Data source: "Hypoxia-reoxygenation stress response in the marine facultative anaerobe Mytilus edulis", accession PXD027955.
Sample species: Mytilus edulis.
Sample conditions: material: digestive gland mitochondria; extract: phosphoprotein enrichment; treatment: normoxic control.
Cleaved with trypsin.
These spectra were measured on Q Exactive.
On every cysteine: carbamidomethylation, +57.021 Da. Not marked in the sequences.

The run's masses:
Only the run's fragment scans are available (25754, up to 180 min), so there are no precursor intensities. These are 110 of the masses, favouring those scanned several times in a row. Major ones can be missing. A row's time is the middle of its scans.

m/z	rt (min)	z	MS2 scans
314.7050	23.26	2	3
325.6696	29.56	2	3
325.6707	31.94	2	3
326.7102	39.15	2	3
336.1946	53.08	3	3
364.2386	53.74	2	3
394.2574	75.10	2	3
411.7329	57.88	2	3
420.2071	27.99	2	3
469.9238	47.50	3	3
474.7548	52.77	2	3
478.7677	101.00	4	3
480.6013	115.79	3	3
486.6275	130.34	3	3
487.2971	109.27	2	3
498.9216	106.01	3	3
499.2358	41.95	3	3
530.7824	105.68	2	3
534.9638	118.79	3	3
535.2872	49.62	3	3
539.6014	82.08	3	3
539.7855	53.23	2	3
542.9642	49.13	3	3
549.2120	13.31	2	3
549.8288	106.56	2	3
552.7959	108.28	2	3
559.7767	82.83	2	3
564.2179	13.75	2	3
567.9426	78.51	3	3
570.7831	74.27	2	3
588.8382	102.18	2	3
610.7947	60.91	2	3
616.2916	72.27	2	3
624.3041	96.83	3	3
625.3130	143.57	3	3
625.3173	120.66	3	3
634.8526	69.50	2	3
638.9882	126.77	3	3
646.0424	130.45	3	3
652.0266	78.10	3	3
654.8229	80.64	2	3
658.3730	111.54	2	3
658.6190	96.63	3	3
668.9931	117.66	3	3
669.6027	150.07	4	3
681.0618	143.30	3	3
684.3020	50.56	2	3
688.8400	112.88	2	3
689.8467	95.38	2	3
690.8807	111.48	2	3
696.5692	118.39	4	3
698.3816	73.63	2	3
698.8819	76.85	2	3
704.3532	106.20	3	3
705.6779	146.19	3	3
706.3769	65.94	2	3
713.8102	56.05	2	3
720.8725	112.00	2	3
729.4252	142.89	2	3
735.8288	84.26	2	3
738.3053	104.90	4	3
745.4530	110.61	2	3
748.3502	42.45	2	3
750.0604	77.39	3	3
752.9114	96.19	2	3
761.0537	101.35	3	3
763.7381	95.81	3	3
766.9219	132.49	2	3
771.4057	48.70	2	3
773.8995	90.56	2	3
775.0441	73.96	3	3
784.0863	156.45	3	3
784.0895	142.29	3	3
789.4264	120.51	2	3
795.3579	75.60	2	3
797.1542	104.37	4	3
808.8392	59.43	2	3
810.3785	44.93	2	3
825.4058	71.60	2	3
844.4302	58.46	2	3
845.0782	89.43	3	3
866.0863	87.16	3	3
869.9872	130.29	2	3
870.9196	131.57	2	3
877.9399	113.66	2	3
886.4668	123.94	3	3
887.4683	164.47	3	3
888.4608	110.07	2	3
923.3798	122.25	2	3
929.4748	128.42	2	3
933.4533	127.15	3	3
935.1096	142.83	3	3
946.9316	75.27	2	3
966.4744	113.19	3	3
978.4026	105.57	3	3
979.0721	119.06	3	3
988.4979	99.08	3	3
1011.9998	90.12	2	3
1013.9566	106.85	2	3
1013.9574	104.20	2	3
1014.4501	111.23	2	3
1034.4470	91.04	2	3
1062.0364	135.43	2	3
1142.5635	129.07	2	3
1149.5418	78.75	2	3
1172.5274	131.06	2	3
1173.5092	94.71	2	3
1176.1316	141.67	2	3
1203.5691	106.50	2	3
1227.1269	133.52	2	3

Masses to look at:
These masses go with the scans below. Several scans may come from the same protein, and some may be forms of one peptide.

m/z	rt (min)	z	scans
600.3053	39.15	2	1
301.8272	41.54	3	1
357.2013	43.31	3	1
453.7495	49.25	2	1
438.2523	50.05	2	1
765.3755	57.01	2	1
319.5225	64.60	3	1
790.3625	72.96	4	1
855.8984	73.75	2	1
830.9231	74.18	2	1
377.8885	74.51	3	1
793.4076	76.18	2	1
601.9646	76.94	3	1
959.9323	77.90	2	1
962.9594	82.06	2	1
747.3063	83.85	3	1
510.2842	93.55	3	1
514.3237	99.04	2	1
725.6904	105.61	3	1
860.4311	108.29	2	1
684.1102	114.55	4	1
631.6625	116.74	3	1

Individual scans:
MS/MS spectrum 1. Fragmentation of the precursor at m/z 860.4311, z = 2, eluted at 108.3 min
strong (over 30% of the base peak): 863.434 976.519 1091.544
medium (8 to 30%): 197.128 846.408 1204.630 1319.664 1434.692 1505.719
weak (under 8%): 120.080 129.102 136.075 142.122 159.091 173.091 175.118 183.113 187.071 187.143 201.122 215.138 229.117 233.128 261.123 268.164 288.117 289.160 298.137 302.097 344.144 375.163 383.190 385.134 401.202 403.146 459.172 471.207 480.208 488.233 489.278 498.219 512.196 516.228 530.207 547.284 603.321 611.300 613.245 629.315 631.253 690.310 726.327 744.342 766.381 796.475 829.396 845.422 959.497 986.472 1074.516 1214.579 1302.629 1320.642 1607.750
Proposed sequence: LTADDLDLPYNSLNR
Confidence: 99%
Assignments: 175.118 [y1] | 289.160 [y2] | 489.278 [y4] | 603.321 [y5] | 766.381 [y6] | 863.434 [y7] | 976.519 [y8] | 1091.544 [y9] | 1204.630 [y10] | 1319.664 [y11] | 1434.692 [y12] | 1505.719 [y13] | 215.138 [b2] | 401.202 [b4] | 516.228 [b5] | 629.315 [b6] | 744.342 [b7] | 845.422 [y7-H2O] | 846.408 [y7-NH3] | 959.497 [y8-NH3] | 1074.516 [y9-NH3] | 1302.629 [y11-NH3] | 197.128 [b2-H2O] | 268.164 [b3-H2O] | 383.190 [b4-H2O] | 498.219 [b5-H2O] | 611.300 [b6-H2O] | 726.327 [b7-H2O] | 187.143 [a2] | 488.233 [a5] | 173.091 [int(TA)] | 183.113 [int(SL-H2O)] | 187.071 [int(AD)] | 201.122 [int(SL)] | 229.117 [int(DL)] | 233.128 [int(PY-CO)] | 261.123 [int(PY)] | 288.117 [int(TAD)] | 302.097 [int(ADD)] | 344.144 [int(DDL)] | 375.163 [int(PYN)] | 403.146 [int(TADD)] | 459.172 [int(DDLD)] | 136.075 [Imm-Y]

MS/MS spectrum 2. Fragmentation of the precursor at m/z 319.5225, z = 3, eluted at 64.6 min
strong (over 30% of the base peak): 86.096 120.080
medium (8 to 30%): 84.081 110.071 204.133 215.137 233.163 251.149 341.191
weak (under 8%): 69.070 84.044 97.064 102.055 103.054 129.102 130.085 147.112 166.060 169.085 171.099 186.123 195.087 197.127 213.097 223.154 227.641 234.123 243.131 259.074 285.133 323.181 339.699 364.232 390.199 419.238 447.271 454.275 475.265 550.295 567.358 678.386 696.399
Proposed sequence: FIELLHGK
Confidence: 99%
Assignments: 147.112 [y1] | 204.133 [y2] | 341.191 [y3] | 171.099 [y3^2] | 454.275 [y4] | 227.641 [y4^2] | 567.358 [y5] | 696.399 [y6] | 390.199 [b3] | 129.102 [y1-H2O] | 130.085 [y1-NH3] | 186.123 [y2-H2O] | 323.181 [y3-H2O] | 678.386 [y6-H2O] | 339.699 [y6-H2O^2] | 233.163 [a2] | 195.087 [int(HG)] | 215.137 [int(IE-CO)] | 223.154 [int(LH-CO)] | 243.131 [int(IE)] | 251.149 [int(LH)] | 364.232 [int(LLH)] | 84.044 [Imm-E-H2O] | 84.081 [Imm-K-NH3] | 86.096 [Imm-L/I] | 102.055 [Imm-E] | 110.071 [Imm-H] | 120.080 [Imm-F]

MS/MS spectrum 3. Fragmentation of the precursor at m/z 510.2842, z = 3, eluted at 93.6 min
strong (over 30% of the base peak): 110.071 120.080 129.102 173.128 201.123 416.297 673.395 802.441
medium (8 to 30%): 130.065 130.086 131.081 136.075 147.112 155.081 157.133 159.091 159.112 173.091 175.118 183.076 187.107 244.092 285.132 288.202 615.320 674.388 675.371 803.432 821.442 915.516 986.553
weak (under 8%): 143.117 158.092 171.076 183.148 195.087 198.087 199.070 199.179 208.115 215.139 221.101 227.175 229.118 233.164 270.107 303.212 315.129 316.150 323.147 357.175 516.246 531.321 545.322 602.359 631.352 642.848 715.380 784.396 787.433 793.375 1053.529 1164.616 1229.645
Proposed sequence: VSLDQALEAADIRK
Confidence: 99%
Assignments: 147.112 [y1] | 303.212 [y2] | 416.297 [y3] | 531.321 [y4] | 602.359 [y5] | 673.395 [y6] | 802.441 [y7] | 915.516 [y8] | 986.553 [y9] | 1229.645 [y11] | 615.320 [y11^2] | 715.380 [y13^2] | 187.107 [b2] | 129.102 [y1-H2O] | 130.086 [y1-NH3] | 159.112 [a2] | 315.129 [int(DQA)] | 316.150 [int(SLD)] | 357.175 [int(LDQ)]

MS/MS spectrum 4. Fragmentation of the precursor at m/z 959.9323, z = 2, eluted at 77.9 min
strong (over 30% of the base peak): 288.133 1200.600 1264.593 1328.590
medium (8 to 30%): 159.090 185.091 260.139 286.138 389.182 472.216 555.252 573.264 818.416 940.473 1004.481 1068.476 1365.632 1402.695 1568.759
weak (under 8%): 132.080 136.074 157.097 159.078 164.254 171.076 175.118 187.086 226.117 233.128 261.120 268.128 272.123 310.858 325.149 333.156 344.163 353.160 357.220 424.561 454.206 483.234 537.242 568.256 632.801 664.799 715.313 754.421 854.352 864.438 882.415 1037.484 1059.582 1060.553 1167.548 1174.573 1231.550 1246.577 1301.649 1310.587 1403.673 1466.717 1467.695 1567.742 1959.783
Proposed sequence: TWTTTPYGESNLM[Oxidation]M[Oxidation]VR
Confidence: 99%
Assignments: 175.118 [y1] | 568.256 [y4] | 882.415 [y7] | 1068.476 [y9] | 1231.550 [y10] | 1328.590 [y11] | 664.799 [y11^2] | 288.133 [b2] | 389.182 [b3] | 357.220 [y3-CH4SO] | 818.416 [y7-CH4SO] | 1004.481 [y9-CH4SO] | 1167.548 [y10-CH4SO] | 1264.593 [y11-CH4SO] | 1310.587 [y11-H2O] | 632.801 [y11-CH4SO^2] | 1365.632 [y12-CH4SO] | 1567.742 [y14-CH4SO] | 472.216 [b4-H2O] | 573.264 [b5-H2O] | 260.139 [a2] | 136.074 [Imm-Y] | 159.090 [Imm-W]

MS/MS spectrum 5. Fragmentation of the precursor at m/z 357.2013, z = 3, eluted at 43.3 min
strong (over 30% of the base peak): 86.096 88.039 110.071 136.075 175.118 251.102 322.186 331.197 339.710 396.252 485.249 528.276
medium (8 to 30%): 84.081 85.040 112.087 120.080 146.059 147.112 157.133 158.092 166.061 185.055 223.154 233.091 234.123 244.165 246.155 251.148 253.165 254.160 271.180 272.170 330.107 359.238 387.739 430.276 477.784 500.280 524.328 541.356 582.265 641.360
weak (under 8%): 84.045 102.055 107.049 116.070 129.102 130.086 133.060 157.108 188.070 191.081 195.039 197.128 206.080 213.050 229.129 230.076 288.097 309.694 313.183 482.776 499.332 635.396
Proposed sequence: DYLHLRPR
Confidence: 99%
Assignments: 175.118 [y1] | 272.170 [y2] | 541.356 [y4] | 271.180 [y4^2] | 339.710 [y5^2] | 396.252 [y6^2] | 477.784 [y7^2] | 157.108 [y1-H2O] | 158.092 [y1-NH3] | 254.160 [y2-H2O] | 524.328 [y4-NH3] | 331.197 [y5-NH3^2] | 387.739 [y6-NH3^2] | 88.039 [a1] | 251.102 [a2] | 223.154 [int(LH-CO)] | 251.148 [int(LH)] | 86.096 [Imm-L/I] | 110.071 [Imm-H] | 112.087 [Imm-R-NH3] | 136.075 [Imm-Y]

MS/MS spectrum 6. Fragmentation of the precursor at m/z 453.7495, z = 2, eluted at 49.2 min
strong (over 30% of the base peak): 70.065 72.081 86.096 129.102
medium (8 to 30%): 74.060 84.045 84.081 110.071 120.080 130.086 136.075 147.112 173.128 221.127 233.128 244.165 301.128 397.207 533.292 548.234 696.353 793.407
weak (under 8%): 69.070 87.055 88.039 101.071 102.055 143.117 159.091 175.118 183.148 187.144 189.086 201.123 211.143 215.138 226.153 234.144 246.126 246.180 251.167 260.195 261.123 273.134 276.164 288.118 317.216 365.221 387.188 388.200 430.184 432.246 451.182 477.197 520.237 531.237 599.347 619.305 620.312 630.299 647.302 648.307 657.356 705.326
Proposed sequence: IPYTDAVK
Confidence: 99%
Assignments: 147.112 [y1] | 246.180 [y2] | 317.216 [y3] | 432.246 [y4] | 533.292 [y5] | 696.353 [y6] | 793.407 [y7] | 397.207 [y7^2] | 211.143 [b2] | 129.102 [y1-H2O] | 130.086 [y1-NH3] | 388.200 [y7-H2O^2] | 183.148 [a2] | 233.128 [int(PY-CO)] | 261.123 [int(PY)] | 288.118 [int(TDA)] | 387.188 [int(TDAV)] | 451.182 [int(YTDA)] | 477.197 [int(PYTD)] | 548.234 [int(PYTDA)] | 647.302 [int(PYTDAV)] | 70.065 [Imm-P] | 72.081 [Imm-V] | 74.060 [Imm-T] | 84.081 [Imm-K-NH3] | 86.096 [Imm-L/I] | 88.039 [Imm-D] | 136.075 [Imm-Y]

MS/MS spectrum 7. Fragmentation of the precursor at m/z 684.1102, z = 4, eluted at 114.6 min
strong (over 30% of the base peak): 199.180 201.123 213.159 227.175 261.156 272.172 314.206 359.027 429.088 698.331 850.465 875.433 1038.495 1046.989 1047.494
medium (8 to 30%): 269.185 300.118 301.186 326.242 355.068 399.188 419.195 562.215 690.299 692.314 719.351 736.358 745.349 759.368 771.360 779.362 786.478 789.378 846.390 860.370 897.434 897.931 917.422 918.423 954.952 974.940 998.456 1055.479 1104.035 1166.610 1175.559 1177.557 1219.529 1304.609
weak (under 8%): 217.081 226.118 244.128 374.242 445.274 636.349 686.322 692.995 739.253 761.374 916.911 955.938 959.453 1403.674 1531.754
Proposed sequence: SLIIVIPSDFDKVEHYGVNCAINK with an M+2 precursor
Confidence: 99%
Assignments: 261.156 [y2] | 374.242 [y3] | 445.274 [y4] | 719.351 [y6] | 875.433 [y8] | 1038.495 [y9] | 1175.559 [y10] | 1304.609 [y11] | 1403.674 [y12] | 1531.754 [y13] | 897.434 [y15^2] | 954.952 [y16^2] | 998.456 [y17^2] | 1046.989 [y18^2] | 698.331 [y18^3] | 201.123 [b2] | 314.206 [b3] | 244.128 [y2-NH3] | 300.118 [int(PSD)] | 326.242 [int(IIV)] | 562.215 [int(PSDFD)] | 897.931 [y15^2+i] | 1047.494 [y18^2+i]

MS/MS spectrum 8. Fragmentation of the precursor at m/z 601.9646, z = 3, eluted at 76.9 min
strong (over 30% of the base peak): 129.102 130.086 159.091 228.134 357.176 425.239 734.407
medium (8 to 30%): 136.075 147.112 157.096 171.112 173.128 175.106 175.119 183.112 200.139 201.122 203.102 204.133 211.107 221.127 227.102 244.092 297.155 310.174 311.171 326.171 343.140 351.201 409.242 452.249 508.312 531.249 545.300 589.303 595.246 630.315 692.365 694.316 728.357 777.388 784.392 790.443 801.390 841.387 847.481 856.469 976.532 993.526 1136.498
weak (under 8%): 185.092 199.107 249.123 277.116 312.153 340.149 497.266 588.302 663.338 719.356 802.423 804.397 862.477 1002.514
Proposed sequence: TTFENAFHGPLHTFGK
Confidence: 99%
Assignments: 147.112 [y1] | 204.133 [y2] | 351.201 [y3] | 452.249 [y4] | 589.303 [y5] | 856.469 [y8] | 993.526 [y9] | 497.266 [y9^2] | 663.338 [y12^2] | 801.390 [y14^2] | 203.102 [b2] | 129.102 [y1-H2O] | 130.086 [y1-NH3] | 185.092 [b2-H2O] | 175.106 [a2]

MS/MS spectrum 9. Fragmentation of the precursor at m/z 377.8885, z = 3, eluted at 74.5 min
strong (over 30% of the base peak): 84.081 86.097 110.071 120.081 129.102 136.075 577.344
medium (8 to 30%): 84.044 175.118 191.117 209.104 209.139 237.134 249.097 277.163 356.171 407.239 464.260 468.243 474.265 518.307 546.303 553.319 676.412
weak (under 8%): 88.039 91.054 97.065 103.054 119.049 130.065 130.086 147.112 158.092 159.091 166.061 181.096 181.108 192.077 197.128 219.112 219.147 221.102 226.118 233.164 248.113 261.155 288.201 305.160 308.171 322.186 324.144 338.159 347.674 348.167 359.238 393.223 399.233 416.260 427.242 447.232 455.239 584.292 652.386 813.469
Proposed sequence: LFAFVHQLR with an M+1 precursor
Confidence: 90%
Assignments: 175.118 [y1] | 288.201 [y2] | 416.260 [y3] | 553.319 [y4] | 277.163 [y4^2] | 652.386 [y5] | 158.092 [y1-NH3] | 399.233 [y3-NH3] | 233.164 [a2] | 455.239 [int(AFVH)] | 84.044 [Imm-Q-NH3] | 86.097 [Imm-L/I] | 110.071 [Imm-H] | 120.081 [Imm-F]

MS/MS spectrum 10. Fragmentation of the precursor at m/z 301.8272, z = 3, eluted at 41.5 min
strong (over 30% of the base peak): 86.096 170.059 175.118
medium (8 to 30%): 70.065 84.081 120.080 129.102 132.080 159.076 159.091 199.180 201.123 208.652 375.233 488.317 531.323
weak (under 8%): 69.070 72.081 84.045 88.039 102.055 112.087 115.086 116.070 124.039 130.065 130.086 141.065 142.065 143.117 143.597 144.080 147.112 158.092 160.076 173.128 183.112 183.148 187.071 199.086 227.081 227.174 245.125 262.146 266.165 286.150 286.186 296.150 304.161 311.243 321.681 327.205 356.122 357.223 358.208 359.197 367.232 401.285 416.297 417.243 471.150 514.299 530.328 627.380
Proposed sequence: WGEDLKR
Confidence: 99%
Assignments: 175.118 [y1] | 416.297 [y3] | 208.652 [y3^2] | 531.323 [y4] | 266.165 [y4^2] | 359.197 [y6^2] | 158.092 [y1-NH3] | 286.186 [y2-NH3] | 143.597 [y2-NH3^2] | 514.299 [y4-NH3] | 321.681 [y5-H2O^2] | 296.150 [precursor-NH3^3] | 159.076 [int(GE-CO)] | 187.071 [int(GE)] | 84.045 [Imm-E-H2O] | 84.081 [Imm-K-NH3] | 86.096 [Imm-L/I] | 88.039 [Imm-D] | 102.055 [Imm-E] | 112.087 [Imm-R-NH3] | 159.091 [Imm-W]

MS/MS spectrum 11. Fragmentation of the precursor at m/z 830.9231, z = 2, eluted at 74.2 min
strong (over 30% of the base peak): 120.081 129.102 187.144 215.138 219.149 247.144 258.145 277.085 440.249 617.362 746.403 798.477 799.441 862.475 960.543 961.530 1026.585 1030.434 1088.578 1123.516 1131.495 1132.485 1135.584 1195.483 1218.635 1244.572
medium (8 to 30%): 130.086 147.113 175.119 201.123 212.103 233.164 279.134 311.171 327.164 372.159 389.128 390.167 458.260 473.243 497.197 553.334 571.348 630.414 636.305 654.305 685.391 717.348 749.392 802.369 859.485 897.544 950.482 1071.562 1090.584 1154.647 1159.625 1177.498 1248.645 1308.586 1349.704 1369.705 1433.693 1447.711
Proposed sequence: ITGDDAQTLETQIQK
Confidence: 99%
Assignments: 147.113 [y1] | 617.362 [y5] | 746.403 [y6] | 859.485 [y7] | 960.543 [y8] | 1088.578 [y9] | 1159.625 [y10] | 215.138 [b2] | 129.102 [y1-H2O] | 130.086 [y1-NH3] | 258.145 [y2-NH3] | 1071.562 [y9-NH3] | 187.144 [a2] | 389.128 [int(TGDD)]

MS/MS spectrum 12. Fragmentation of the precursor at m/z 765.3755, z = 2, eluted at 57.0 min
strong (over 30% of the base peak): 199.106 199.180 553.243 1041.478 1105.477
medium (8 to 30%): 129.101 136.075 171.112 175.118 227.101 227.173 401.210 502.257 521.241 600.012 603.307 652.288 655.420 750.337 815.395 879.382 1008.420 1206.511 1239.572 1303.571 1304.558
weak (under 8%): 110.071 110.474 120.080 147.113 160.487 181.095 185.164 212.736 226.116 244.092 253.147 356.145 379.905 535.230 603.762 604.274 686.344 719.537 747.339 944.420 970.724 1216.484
Proposed sequence: LIPTPEEM[Oxidation]TTPER
Confidence: 99%
Assignments: 175.118 [y1] | 401.210 [y3] | 502.257 [y4] | 603.307 [y5] | 750.337 [y6] | 879.382 [y7] | 1008.420 [y8] | 1105.477 [y9] | 553.243 [y9^2] | 1206.511 [y10] | 603.762 [y10^2] | 1303.571 [y11] | 652.288 [y11^2] | 227.173 [b2] | 686.344 [y6-CH4SO] | 944.420 [y8-CH4SO] | 1041.478 [y9-CH4SO] | 521.241 [y9-CH4SO^2] | 1239.572 [y11-CH4SO] | 199.180 [a2] | 171.112 [int(PT-CO)] | 181.095 [int(PT-H2O)] | 199.106 [int(PT)] | 227.101 [int(PE)] | 356.145 [int(PEE)]

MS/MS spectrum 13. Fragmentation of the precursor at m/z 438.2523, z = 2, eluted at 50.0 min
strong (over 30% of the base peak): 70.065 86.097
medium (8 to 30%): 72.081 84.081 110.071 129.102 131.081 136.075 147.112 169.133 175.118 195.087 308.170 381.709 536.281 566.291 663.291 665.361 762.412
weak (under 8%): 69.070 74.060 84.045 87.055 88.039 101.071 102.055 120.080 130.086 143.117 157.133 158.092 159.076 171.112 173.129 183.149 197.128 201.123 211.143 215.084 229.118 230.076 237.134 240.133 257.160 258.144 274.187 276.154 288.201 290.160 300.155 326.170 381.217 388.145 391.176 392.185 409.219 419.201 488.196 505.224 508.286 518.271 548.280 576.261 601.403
Proposed sequence: IPVEYVR
Confidence: 75%
Assignments: 175.118 [y1] | 274.187 [y2] | 566.291 [y4] | 665.361 [y5] | 762.412 [y6] | 381.709 [y6^2] | 211.143 [b2] | 158.092 [y1-NH3] | 257.160 [y2-NH3] | 548.280 [y4-H2O] | 183.149 [a2] | 169.133 [int(PV-CO)] | 197.128 [int(PV)] | 201.123 [int(VE-CO)] | 229.118 [int(VE)] | 326.170 [int(PVE)] | 70.065 [Imm-P] | 72.081 [Imm-V] | 84.045 [Imm-E-H2O] | 86.097 [Imm-L/I] | 102.055 [Imm-E] | 136.075 [Imm-Y]

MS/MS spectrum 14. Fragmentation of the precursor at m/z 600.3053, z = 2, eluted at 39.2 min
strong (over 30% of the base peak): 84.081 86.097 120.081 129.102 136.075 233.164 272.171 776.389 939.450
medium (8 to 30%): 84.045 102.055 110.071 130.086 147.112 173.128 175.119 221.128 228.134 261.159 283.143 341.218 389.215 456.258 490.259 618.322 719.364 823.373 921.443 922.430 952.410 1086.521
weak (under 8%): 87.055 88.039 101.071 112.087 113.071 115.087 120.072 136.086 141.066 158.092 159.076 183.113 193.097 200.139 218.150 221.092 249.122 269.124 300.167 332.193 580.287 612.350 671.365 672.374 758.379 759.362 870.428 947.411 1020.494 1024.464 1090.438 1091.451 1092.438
Proposed sequence: IFYGTQTGNAK
Confidence: 99%
Assignments: 147.112 [y1] | 218.150 [y2] | 332.193 [y3] | 389.215 [y4] | 490.259 [y5] | 618.322 [y6] | 719.364 [y7] | 776.389 [y8] | 939.450 [y9] | 1086.521 [y10] | 261.159 [b2] | 129.102 [y1-H2O] | 130.086 [y1-NH3] | 200.139 [y2-H2O] | 758.379 [y8-H2O] | 759.362 [y8-NH3] | 921.443 [y9-H2O] | 922.430 [y9-NH3] | 233.164 [a2] | 141.066 [int(GT-H2O)] | 159.076 [int(GT)] | 193.097 [int(YG-CO)] | 221.092 [int(YG)] | 84.045 [Imm-Q-NH3] | 84.081 [Imm-K-NH3] | 86.097 [Imm-L/I] | 87.055 [Imm-N] | 101.071 [Imm-Q] | 120.081 [Imm-F] | 136.075 [Imm-Y]

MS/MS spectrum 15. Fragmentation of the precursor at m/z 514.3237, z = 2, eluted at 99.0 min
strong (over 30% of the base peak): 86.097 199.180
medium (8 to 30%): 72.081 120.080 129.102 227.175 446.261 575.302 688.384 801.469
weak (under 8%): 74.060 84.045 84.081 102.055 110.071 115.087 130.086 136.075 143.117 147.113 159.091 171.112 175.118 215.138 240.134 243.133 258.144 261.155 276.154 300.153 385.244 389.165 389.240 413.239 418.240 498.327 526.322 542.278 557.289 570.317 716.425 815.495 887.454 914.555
Proposed sequence: ILLLEGIEK
Confidence: 99%
Assignments: 147.113 [y1] | 276.154 [y2] | 389.240 [y3] | 446.261 [y4] | 575.302 [y5] | 688.384 [y6] | 801.469 [y7] | 914.555 [y8] | 227.175 [b2] | 129.102 [y1-H2O] | 130.086 [y1-NH3] | 258.144 [y2-H2O] | 557.289 [y5-H2O] | 199.180 [a2] | 143.117 [int(GI-CO)] | 171.112 [int(GI)] | 215.138 [int(LE-CO)] | 243.133 [int(LE)] | 300.153 [int(LEG)] | 413.239 [int(LLEG)] | 84.045 [Imm-E-H2O] | 84.081 [Imm-K-NH3] | 86.097 [Imm-L/I] | 102.055 [Imm-E]

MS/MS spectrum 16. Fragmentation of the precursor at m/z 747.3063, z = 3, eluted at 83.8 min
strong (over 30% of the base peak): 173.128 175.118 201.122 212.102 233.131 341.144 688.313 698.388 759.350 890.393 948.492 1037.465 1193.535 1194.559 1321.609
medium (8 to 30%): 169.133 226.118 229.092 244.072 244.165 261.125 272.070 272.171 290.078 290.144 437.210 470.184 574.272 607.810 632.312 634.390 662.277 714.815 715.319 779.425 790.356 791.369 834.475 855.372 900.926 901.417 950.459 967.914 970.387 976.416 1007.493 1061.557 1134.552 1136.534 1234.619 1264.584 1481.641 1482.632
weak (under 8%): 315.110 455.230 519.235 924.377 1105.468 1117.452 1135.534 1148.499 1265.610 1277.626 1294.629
Proposed sequence: ECPNEECGAGVFMANHFDR
Confidence: 99%
Assignments: 175.118 [y1] | 290.144 [y2] | 437.210 [y3] | 574.272 [y4] | 688.313 [y5] | 759.350 [y6] | 890.393 [y7] | 1037.465 [y8] | 519.235 [y8^2] | 1136.534 [y9] | 1193.535 [y10] | 1264.584 [y11] | 1321.609 [y12] | 1481.641 [y13] | 290.078 [b2] | 272.070 [b2-H2O] | 341.144 [int(PNE)] | 470.184 [int(PNEE)]

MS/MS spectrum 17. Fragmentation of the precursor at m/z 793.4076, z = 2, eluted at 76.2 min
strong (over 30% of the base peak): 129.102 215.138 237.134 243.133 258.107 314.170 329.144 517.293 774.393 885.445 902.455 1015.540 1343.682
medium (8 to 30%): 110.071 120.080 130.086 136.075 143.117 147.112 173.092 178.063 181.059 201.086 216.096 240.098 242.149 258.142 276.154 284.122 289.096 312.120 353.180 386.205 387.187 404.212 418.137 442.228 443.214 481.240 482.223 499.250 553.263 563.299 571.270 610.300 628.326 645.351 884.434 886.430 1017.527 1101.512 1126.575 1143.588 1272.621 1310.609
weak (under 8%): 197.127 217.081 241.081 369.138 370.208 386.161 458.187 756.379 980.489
Proposed sequence: IEAEQLQEQLQEK
Confidence: 99%
Assignments: 147.112 [y1] | 276.154 [y2] | 404.212 [y3] | 517.293 [y4] | 645.351 [y5] | 774.393 [y6] | 902.455 [y7] | 1015.540 [y8] | 1143.588 [y9] | 1272.621 [y10] | 1343.682 [y11] | 243.133 [b2] | 314.170 [b3] | 443.214 [b4] | 571.270 [b5] | 129.102 [y1-H2O] | 130.086 [y1-NH3] | 258.142 [y2-H2O] | 386.205 [y3-H2O] | 387.187 [y3-NH3] | 628.326 [y5-NH3] | 756.379 [y6-H2O] | 884.434 [y7-H2O] | 1126.575 [y9-NH3] | 563.299 [y9-H2O^2] | 553.263 [b5-H2O] | 215.138 [a2] | 173.092 [int(EA-CO)] | 201.086 [int(EA)] | 240.098 [int(EQ-H2O)] | 242.149 [int(QL)] | 258.107 [int(EQ)] | 329.144 [int(AEQ)] | 370.208 [int(QLQ)] | 442.228 [int(AEQL)] | 458.187 [int(EAEQ)] | 499.250 [int(EQLQ)]

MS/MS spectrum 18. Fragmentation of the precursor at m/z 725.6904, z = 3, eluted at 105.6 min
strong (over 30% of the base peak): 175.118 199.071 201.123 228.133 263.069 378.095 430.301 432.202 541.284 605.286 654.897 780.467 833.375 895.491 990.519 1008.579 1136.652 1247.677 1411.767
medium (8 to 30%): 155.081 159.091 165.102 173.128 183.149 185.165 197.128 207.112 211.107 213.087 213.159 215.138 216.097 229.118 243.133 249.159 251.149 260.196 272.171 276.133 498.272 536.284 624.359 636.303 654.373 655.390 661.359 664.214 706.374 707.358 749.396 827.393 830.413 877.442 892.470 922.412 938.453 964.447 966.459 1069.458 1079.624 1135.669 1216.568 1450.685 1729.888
Proposed sequence: M[Oxidation]DDANTVFQGALDNHVGLIK with an M+1 precursor
Confidence: 98%
Assignments: 260.196 [y2] | 430.301 [y4] | 780.467 [y7] | 895.491 [y8] | 1008.579 [y9] | 1079.624 [y10] | 1136.652 [y11] | 1411.767 [y13] | 706.374 [y13^2] | 263.069 [b2] | 378.095 [b3] | 664.214 [b6] | 1247.677 [y12-NH3] | 199.071 [b2-CH4SO]

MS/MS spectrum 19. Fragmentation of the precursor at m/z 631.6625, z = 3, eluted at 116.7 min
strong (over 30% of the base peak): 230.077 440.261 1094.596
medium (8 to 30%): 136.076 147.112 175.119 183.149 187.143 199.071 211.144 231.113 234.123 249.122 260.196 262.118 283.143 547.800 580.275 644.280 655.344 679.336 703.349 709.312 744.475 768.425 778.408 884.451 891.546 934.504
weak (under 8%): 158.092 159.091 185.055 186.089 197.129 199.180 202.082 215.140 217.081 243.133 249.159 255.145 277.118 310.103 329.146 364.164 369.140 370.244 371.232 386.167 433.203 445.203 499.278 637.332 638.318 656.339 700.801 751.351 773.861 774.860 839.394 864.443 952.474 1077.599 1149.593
Proposed sequence: EFFNFLPLSNKDPAPR with an M+1 precursor
Confidence: 90%
Assignments: 175.119 [y1] | 440.261 [y4] | 884.451 [y8] | 499.278 [y9^2] | 1094.596 [y10] | 547.800 [y10^2] | 277.118 [b2] | 158.092 [y1-NH3] | 255.145 [y2-NH3] | 249.122 [a2] | 445.203 [int(SNKD)] | 655.344 [int(PLSNKD)]

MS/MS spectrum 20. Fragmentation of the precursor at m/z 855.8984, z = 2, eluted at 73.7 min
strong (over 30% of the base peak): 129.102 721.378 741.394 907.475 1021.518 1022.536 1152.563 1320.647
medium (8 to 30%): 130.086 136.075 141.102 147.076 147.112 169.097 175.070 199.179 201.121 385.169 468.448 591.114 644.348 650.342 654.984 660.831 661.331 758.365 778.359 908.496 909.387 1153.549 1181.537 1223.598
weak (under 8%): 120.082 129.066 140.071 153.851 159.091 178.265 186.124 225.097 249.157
Proposed sequence: SSTDPAMNSVASSLSTR
Confidence: 99%
Assignments: 650.342 [y6] | 721.378 [y7] | 907.475 [y9] | 1021.518 [y10] | 1152.563 [y11] | 1223.598 [y12] | 1320.647 [y13] | 660.831 [y13^2] | 175.070 [b2] | 147.076 [a2] | 141.102 [int(PA-CO)] | 169.097 [int(PA)] | 201.121 [int(SL)] | 385.169 [int(TDPA)] | 661.331 [y13^2+i]

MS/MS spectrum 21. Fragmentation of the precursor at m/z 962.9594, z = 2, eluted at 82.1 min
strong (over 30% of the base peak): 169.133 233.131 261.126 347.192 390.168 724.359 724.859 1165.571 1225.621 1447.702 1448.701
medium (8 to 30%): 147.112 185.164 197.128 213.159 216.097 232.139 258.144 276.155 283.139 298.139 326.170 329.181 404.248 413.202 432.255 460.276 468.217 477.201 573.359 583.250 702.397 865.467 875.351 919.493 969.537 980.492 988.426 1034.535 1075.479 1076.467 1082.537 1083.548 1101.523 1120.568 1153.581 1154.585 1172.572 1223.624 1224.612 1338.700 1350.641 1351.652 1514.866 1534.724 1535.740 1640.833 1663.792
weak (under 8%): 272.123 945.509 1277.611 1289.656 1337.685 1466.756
Proposed sequence: M[Oxidation]IESPGQGQDYELLAEK with an M+1 precursor
Confidence: 99%
Assignments: 147.112 [y1] | 276.155 [y2] | 347.192 [y3] | 460.276 [y4] | 573.359 [y5] | 702.397 [y6] | 865.467 [y7] | 980.492 [y8] | 1165.571 [y10] | 1350.641 [y12] | 1447.702 [y13] | 724.359 [y13^2] | 1534.724 [y14] | 261.126 [b2] | 390.168 [b3] | 477.201 [b4] | 258.144 [y2-H2O] | 329.181 [y3-H2O] | 197.128 [b2-CH4SO] | 326.170 [b3-CH4SO] | 413.202 [b4-CH4SO] | 233.131 [a2] | 283.139 [int(PGQ)] | 468.217 [int(PGQGQ)] | 724.859 [y13^2+i] | 1351.652 [y12+i] | 1448.701 [y13+i] | 1535.740 [y14+i]

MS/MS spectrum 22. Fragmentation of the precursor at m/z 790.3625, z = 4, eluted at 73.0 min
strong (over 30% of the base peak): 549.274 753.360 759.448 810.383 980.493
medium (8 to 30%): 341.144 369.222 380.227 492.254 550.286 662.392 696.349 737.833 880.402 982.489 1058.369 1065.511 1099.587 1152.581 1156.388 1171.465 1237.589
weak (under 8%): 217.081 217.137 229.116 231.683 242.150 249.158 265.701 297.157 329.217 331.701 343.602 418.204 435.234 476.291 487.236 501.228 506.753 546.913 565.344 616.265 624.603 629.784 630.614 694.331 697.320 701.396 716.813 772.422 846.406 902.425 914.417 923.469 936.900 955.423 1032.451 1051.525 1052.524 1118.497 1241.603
Proposed sequence: TDPTGAAHHGGNTWAGGTGGSNTAGLGGFGGPYR with an M+2 precursor
Confidence: 80%
Also possible: TDPTGAAHHGGNTWAGGTGGSN[Deamidated]TAGLGGFGGPYR with an M+1 precursor (5%)
Assignments, assuming the first: 435.234 [y3] | 492.254 [y4] | 549.274 [y5] | 696.349 [y6] | 753.360 [y7] | 810.383 [y8] | 923.469 [y9] | 980.493 [y10] | 1051.525 [y11] | 1152.581 [y12] | 217.081 [b2] | 737.833 [b15^2] | 418.204 [y3-NH3] | 697.320 [y15-NH3^2] | 936.900 [b21-H2O^2] | 242.150 [int(AGL)] | 1052.524 [y11+i]

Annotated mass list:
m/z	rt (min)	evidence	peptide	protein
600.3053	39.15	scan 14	IFYGTQTGNAK	S-adenosyl-L-methionine-dependent tRNA 4-demethylwyosine synthase TYW1 (A0A8S3SUK6)
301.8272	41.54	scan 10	WGEDLKR	asparagine--tRNA ligase (A0A8S3VAZ9)
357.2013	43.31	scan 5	DYLHLRPR	asparagine--tRNA ligase (A0A8S3VAZ9)
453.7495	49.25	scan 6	IPYTDAVK	asparagine--tRNA ligase (A0A8S3VAZ9)
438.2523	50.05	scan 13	IPVEYVR (uncertain)	asparagine--tRNA ligase (A0A8S3VAZ9), if the peptide is right
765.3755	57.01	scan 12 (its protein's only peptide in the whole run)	LIPTPEEM[Oxidation]TTPER	Uncharacterized protein (A0A8S3SRC3) (rests on one peptide)
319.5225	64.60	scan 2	FIELLHGK	S-adenosyl-L-methionine-dependent tRNA 4-demethylwyosine synthase TYW1 (A0A8S3SUK6)
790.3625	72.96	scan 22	TDPTGAAHHGGNTWAGGTGGSNTAGLGGFGGPYR with an M+2 precursor (uncertain)	von Willebrand factor A domain-containing protein 8 (A0A8S3S2G1)
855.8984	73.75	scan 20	SSTDPAMNSVASSLSTR	von Willebrand factor A domain-containing protein 8 (A0A8S3S2G1)
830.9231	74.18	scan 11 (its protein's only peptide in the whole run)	ITGDDAQTLETQIQK	Uncharacterized protein (A0A8S3T8H3) (rests on one peptide)
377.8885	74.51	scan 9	LFAFVHQLR with an M+1 precursor	von Willebrand factor A domain-containing protein 8 (A0A8S3S2G1)
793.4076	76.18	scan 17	IEAEQLQEQLQEK	Metalloendopeptidase OMA1, mitochondrial (A0A8S3SBE8)
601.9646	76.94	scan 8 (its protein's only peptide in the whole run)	TTFENAFHGPLHTFGK	TLDc domain-containing protein (A0A8S3TBC5) (rests on one peptide)
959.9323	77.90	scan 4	TWTTTPYGESNLM[Oxidation]M[Oxidation]VR	Uncharacterized protein (A0A8S3UTK3)
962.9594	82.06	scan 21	M[Oxidation]IESPGQGQDYELLAEK with an M+1 precursor	asparagine--tRNA ligase (A0A8S3VAZ9)
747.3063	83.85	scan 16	ECPNEECGAGVFMANHFDR	Ubiquitin-ribosomal protein eS31 fusion protein (A0A8S3VEA7)
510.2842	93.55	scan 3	VSLDQALEAADIRK	von Willebrand factor A domain-containing protein 8 (A0A8S3S2G1)
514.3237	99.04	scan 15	ILLLEGIEK	von Willebrand factor A domain-containing protein 8 (A0A8S3S2G1)
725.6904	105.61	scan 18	M[Oxidation]DDANTVFQGALDNHVGLIK with an M+1 precursor	S-adenosyl-L-methionine-dependent tRNA 4-demethylwyosine synthase TYW1 (A0A8S3SUK6)
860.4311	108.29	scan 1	LTADDLDLPYNSLNR	Uncharacterized protein (A0A8S3UTK3)
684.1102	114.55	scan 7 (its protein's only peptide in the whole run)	SLIIVIPSDFDKVEHYGVNCAINK with an M+2 precursor	TLDc domain-containing protein (A0A8S3TBC5) (rests on one peptide)
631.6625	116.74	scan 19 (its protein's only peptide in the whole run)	EFFNFLPLSNKDPAPR with an M+1 precursor	Propionyl-CoA carboxylase beta chain, mitochondrial (A0A8S3Q7H2) (rests on one peptide)

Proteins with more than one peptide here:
- Scans 1 and 4: 2 peptides of Uncharacterized protein (MEDL_60639, A0A8S3UTK3). These scans cover residues 201-215 and 242-257 of its 432 residues.
- Scans 2, 14 and 18: 3 peptides of S-adenosyl-L-methionine-dependent tRNA 4-demethylwyosine synthase TYW1 (MEDL_38476, A0A8S3SUK6). These scans cover residues 1001-1011, 1286-1305 and 1344-1351 of its 1576 residues.
- Scans 3, 9, 15, 20 and 22: 5 peptides of von Willebrand factor A domain-containing protein 8 (MEDL_28533, A0A8S3S2G1). These scans cover residues 157-165, 611-636, 672-685 and 1429-1462 of its 1779 residues.
- Scans 5, 6, 10 and 21: 4 peptides of asparagine--tRNA ligase (MEDL_65889, A0A8S3VAZ9). These scans cover residues 97-113, 140-147, 332-339 and 354-360 of its 403 residues. Scan 13 may belong here too.
- Scans 7 and 8: 2 peptides of TLDc domain-containing protein (MEDL_43653, A0A8S3TBC5). These scans cover residues 67-82 and 389-412 of its 478 residues.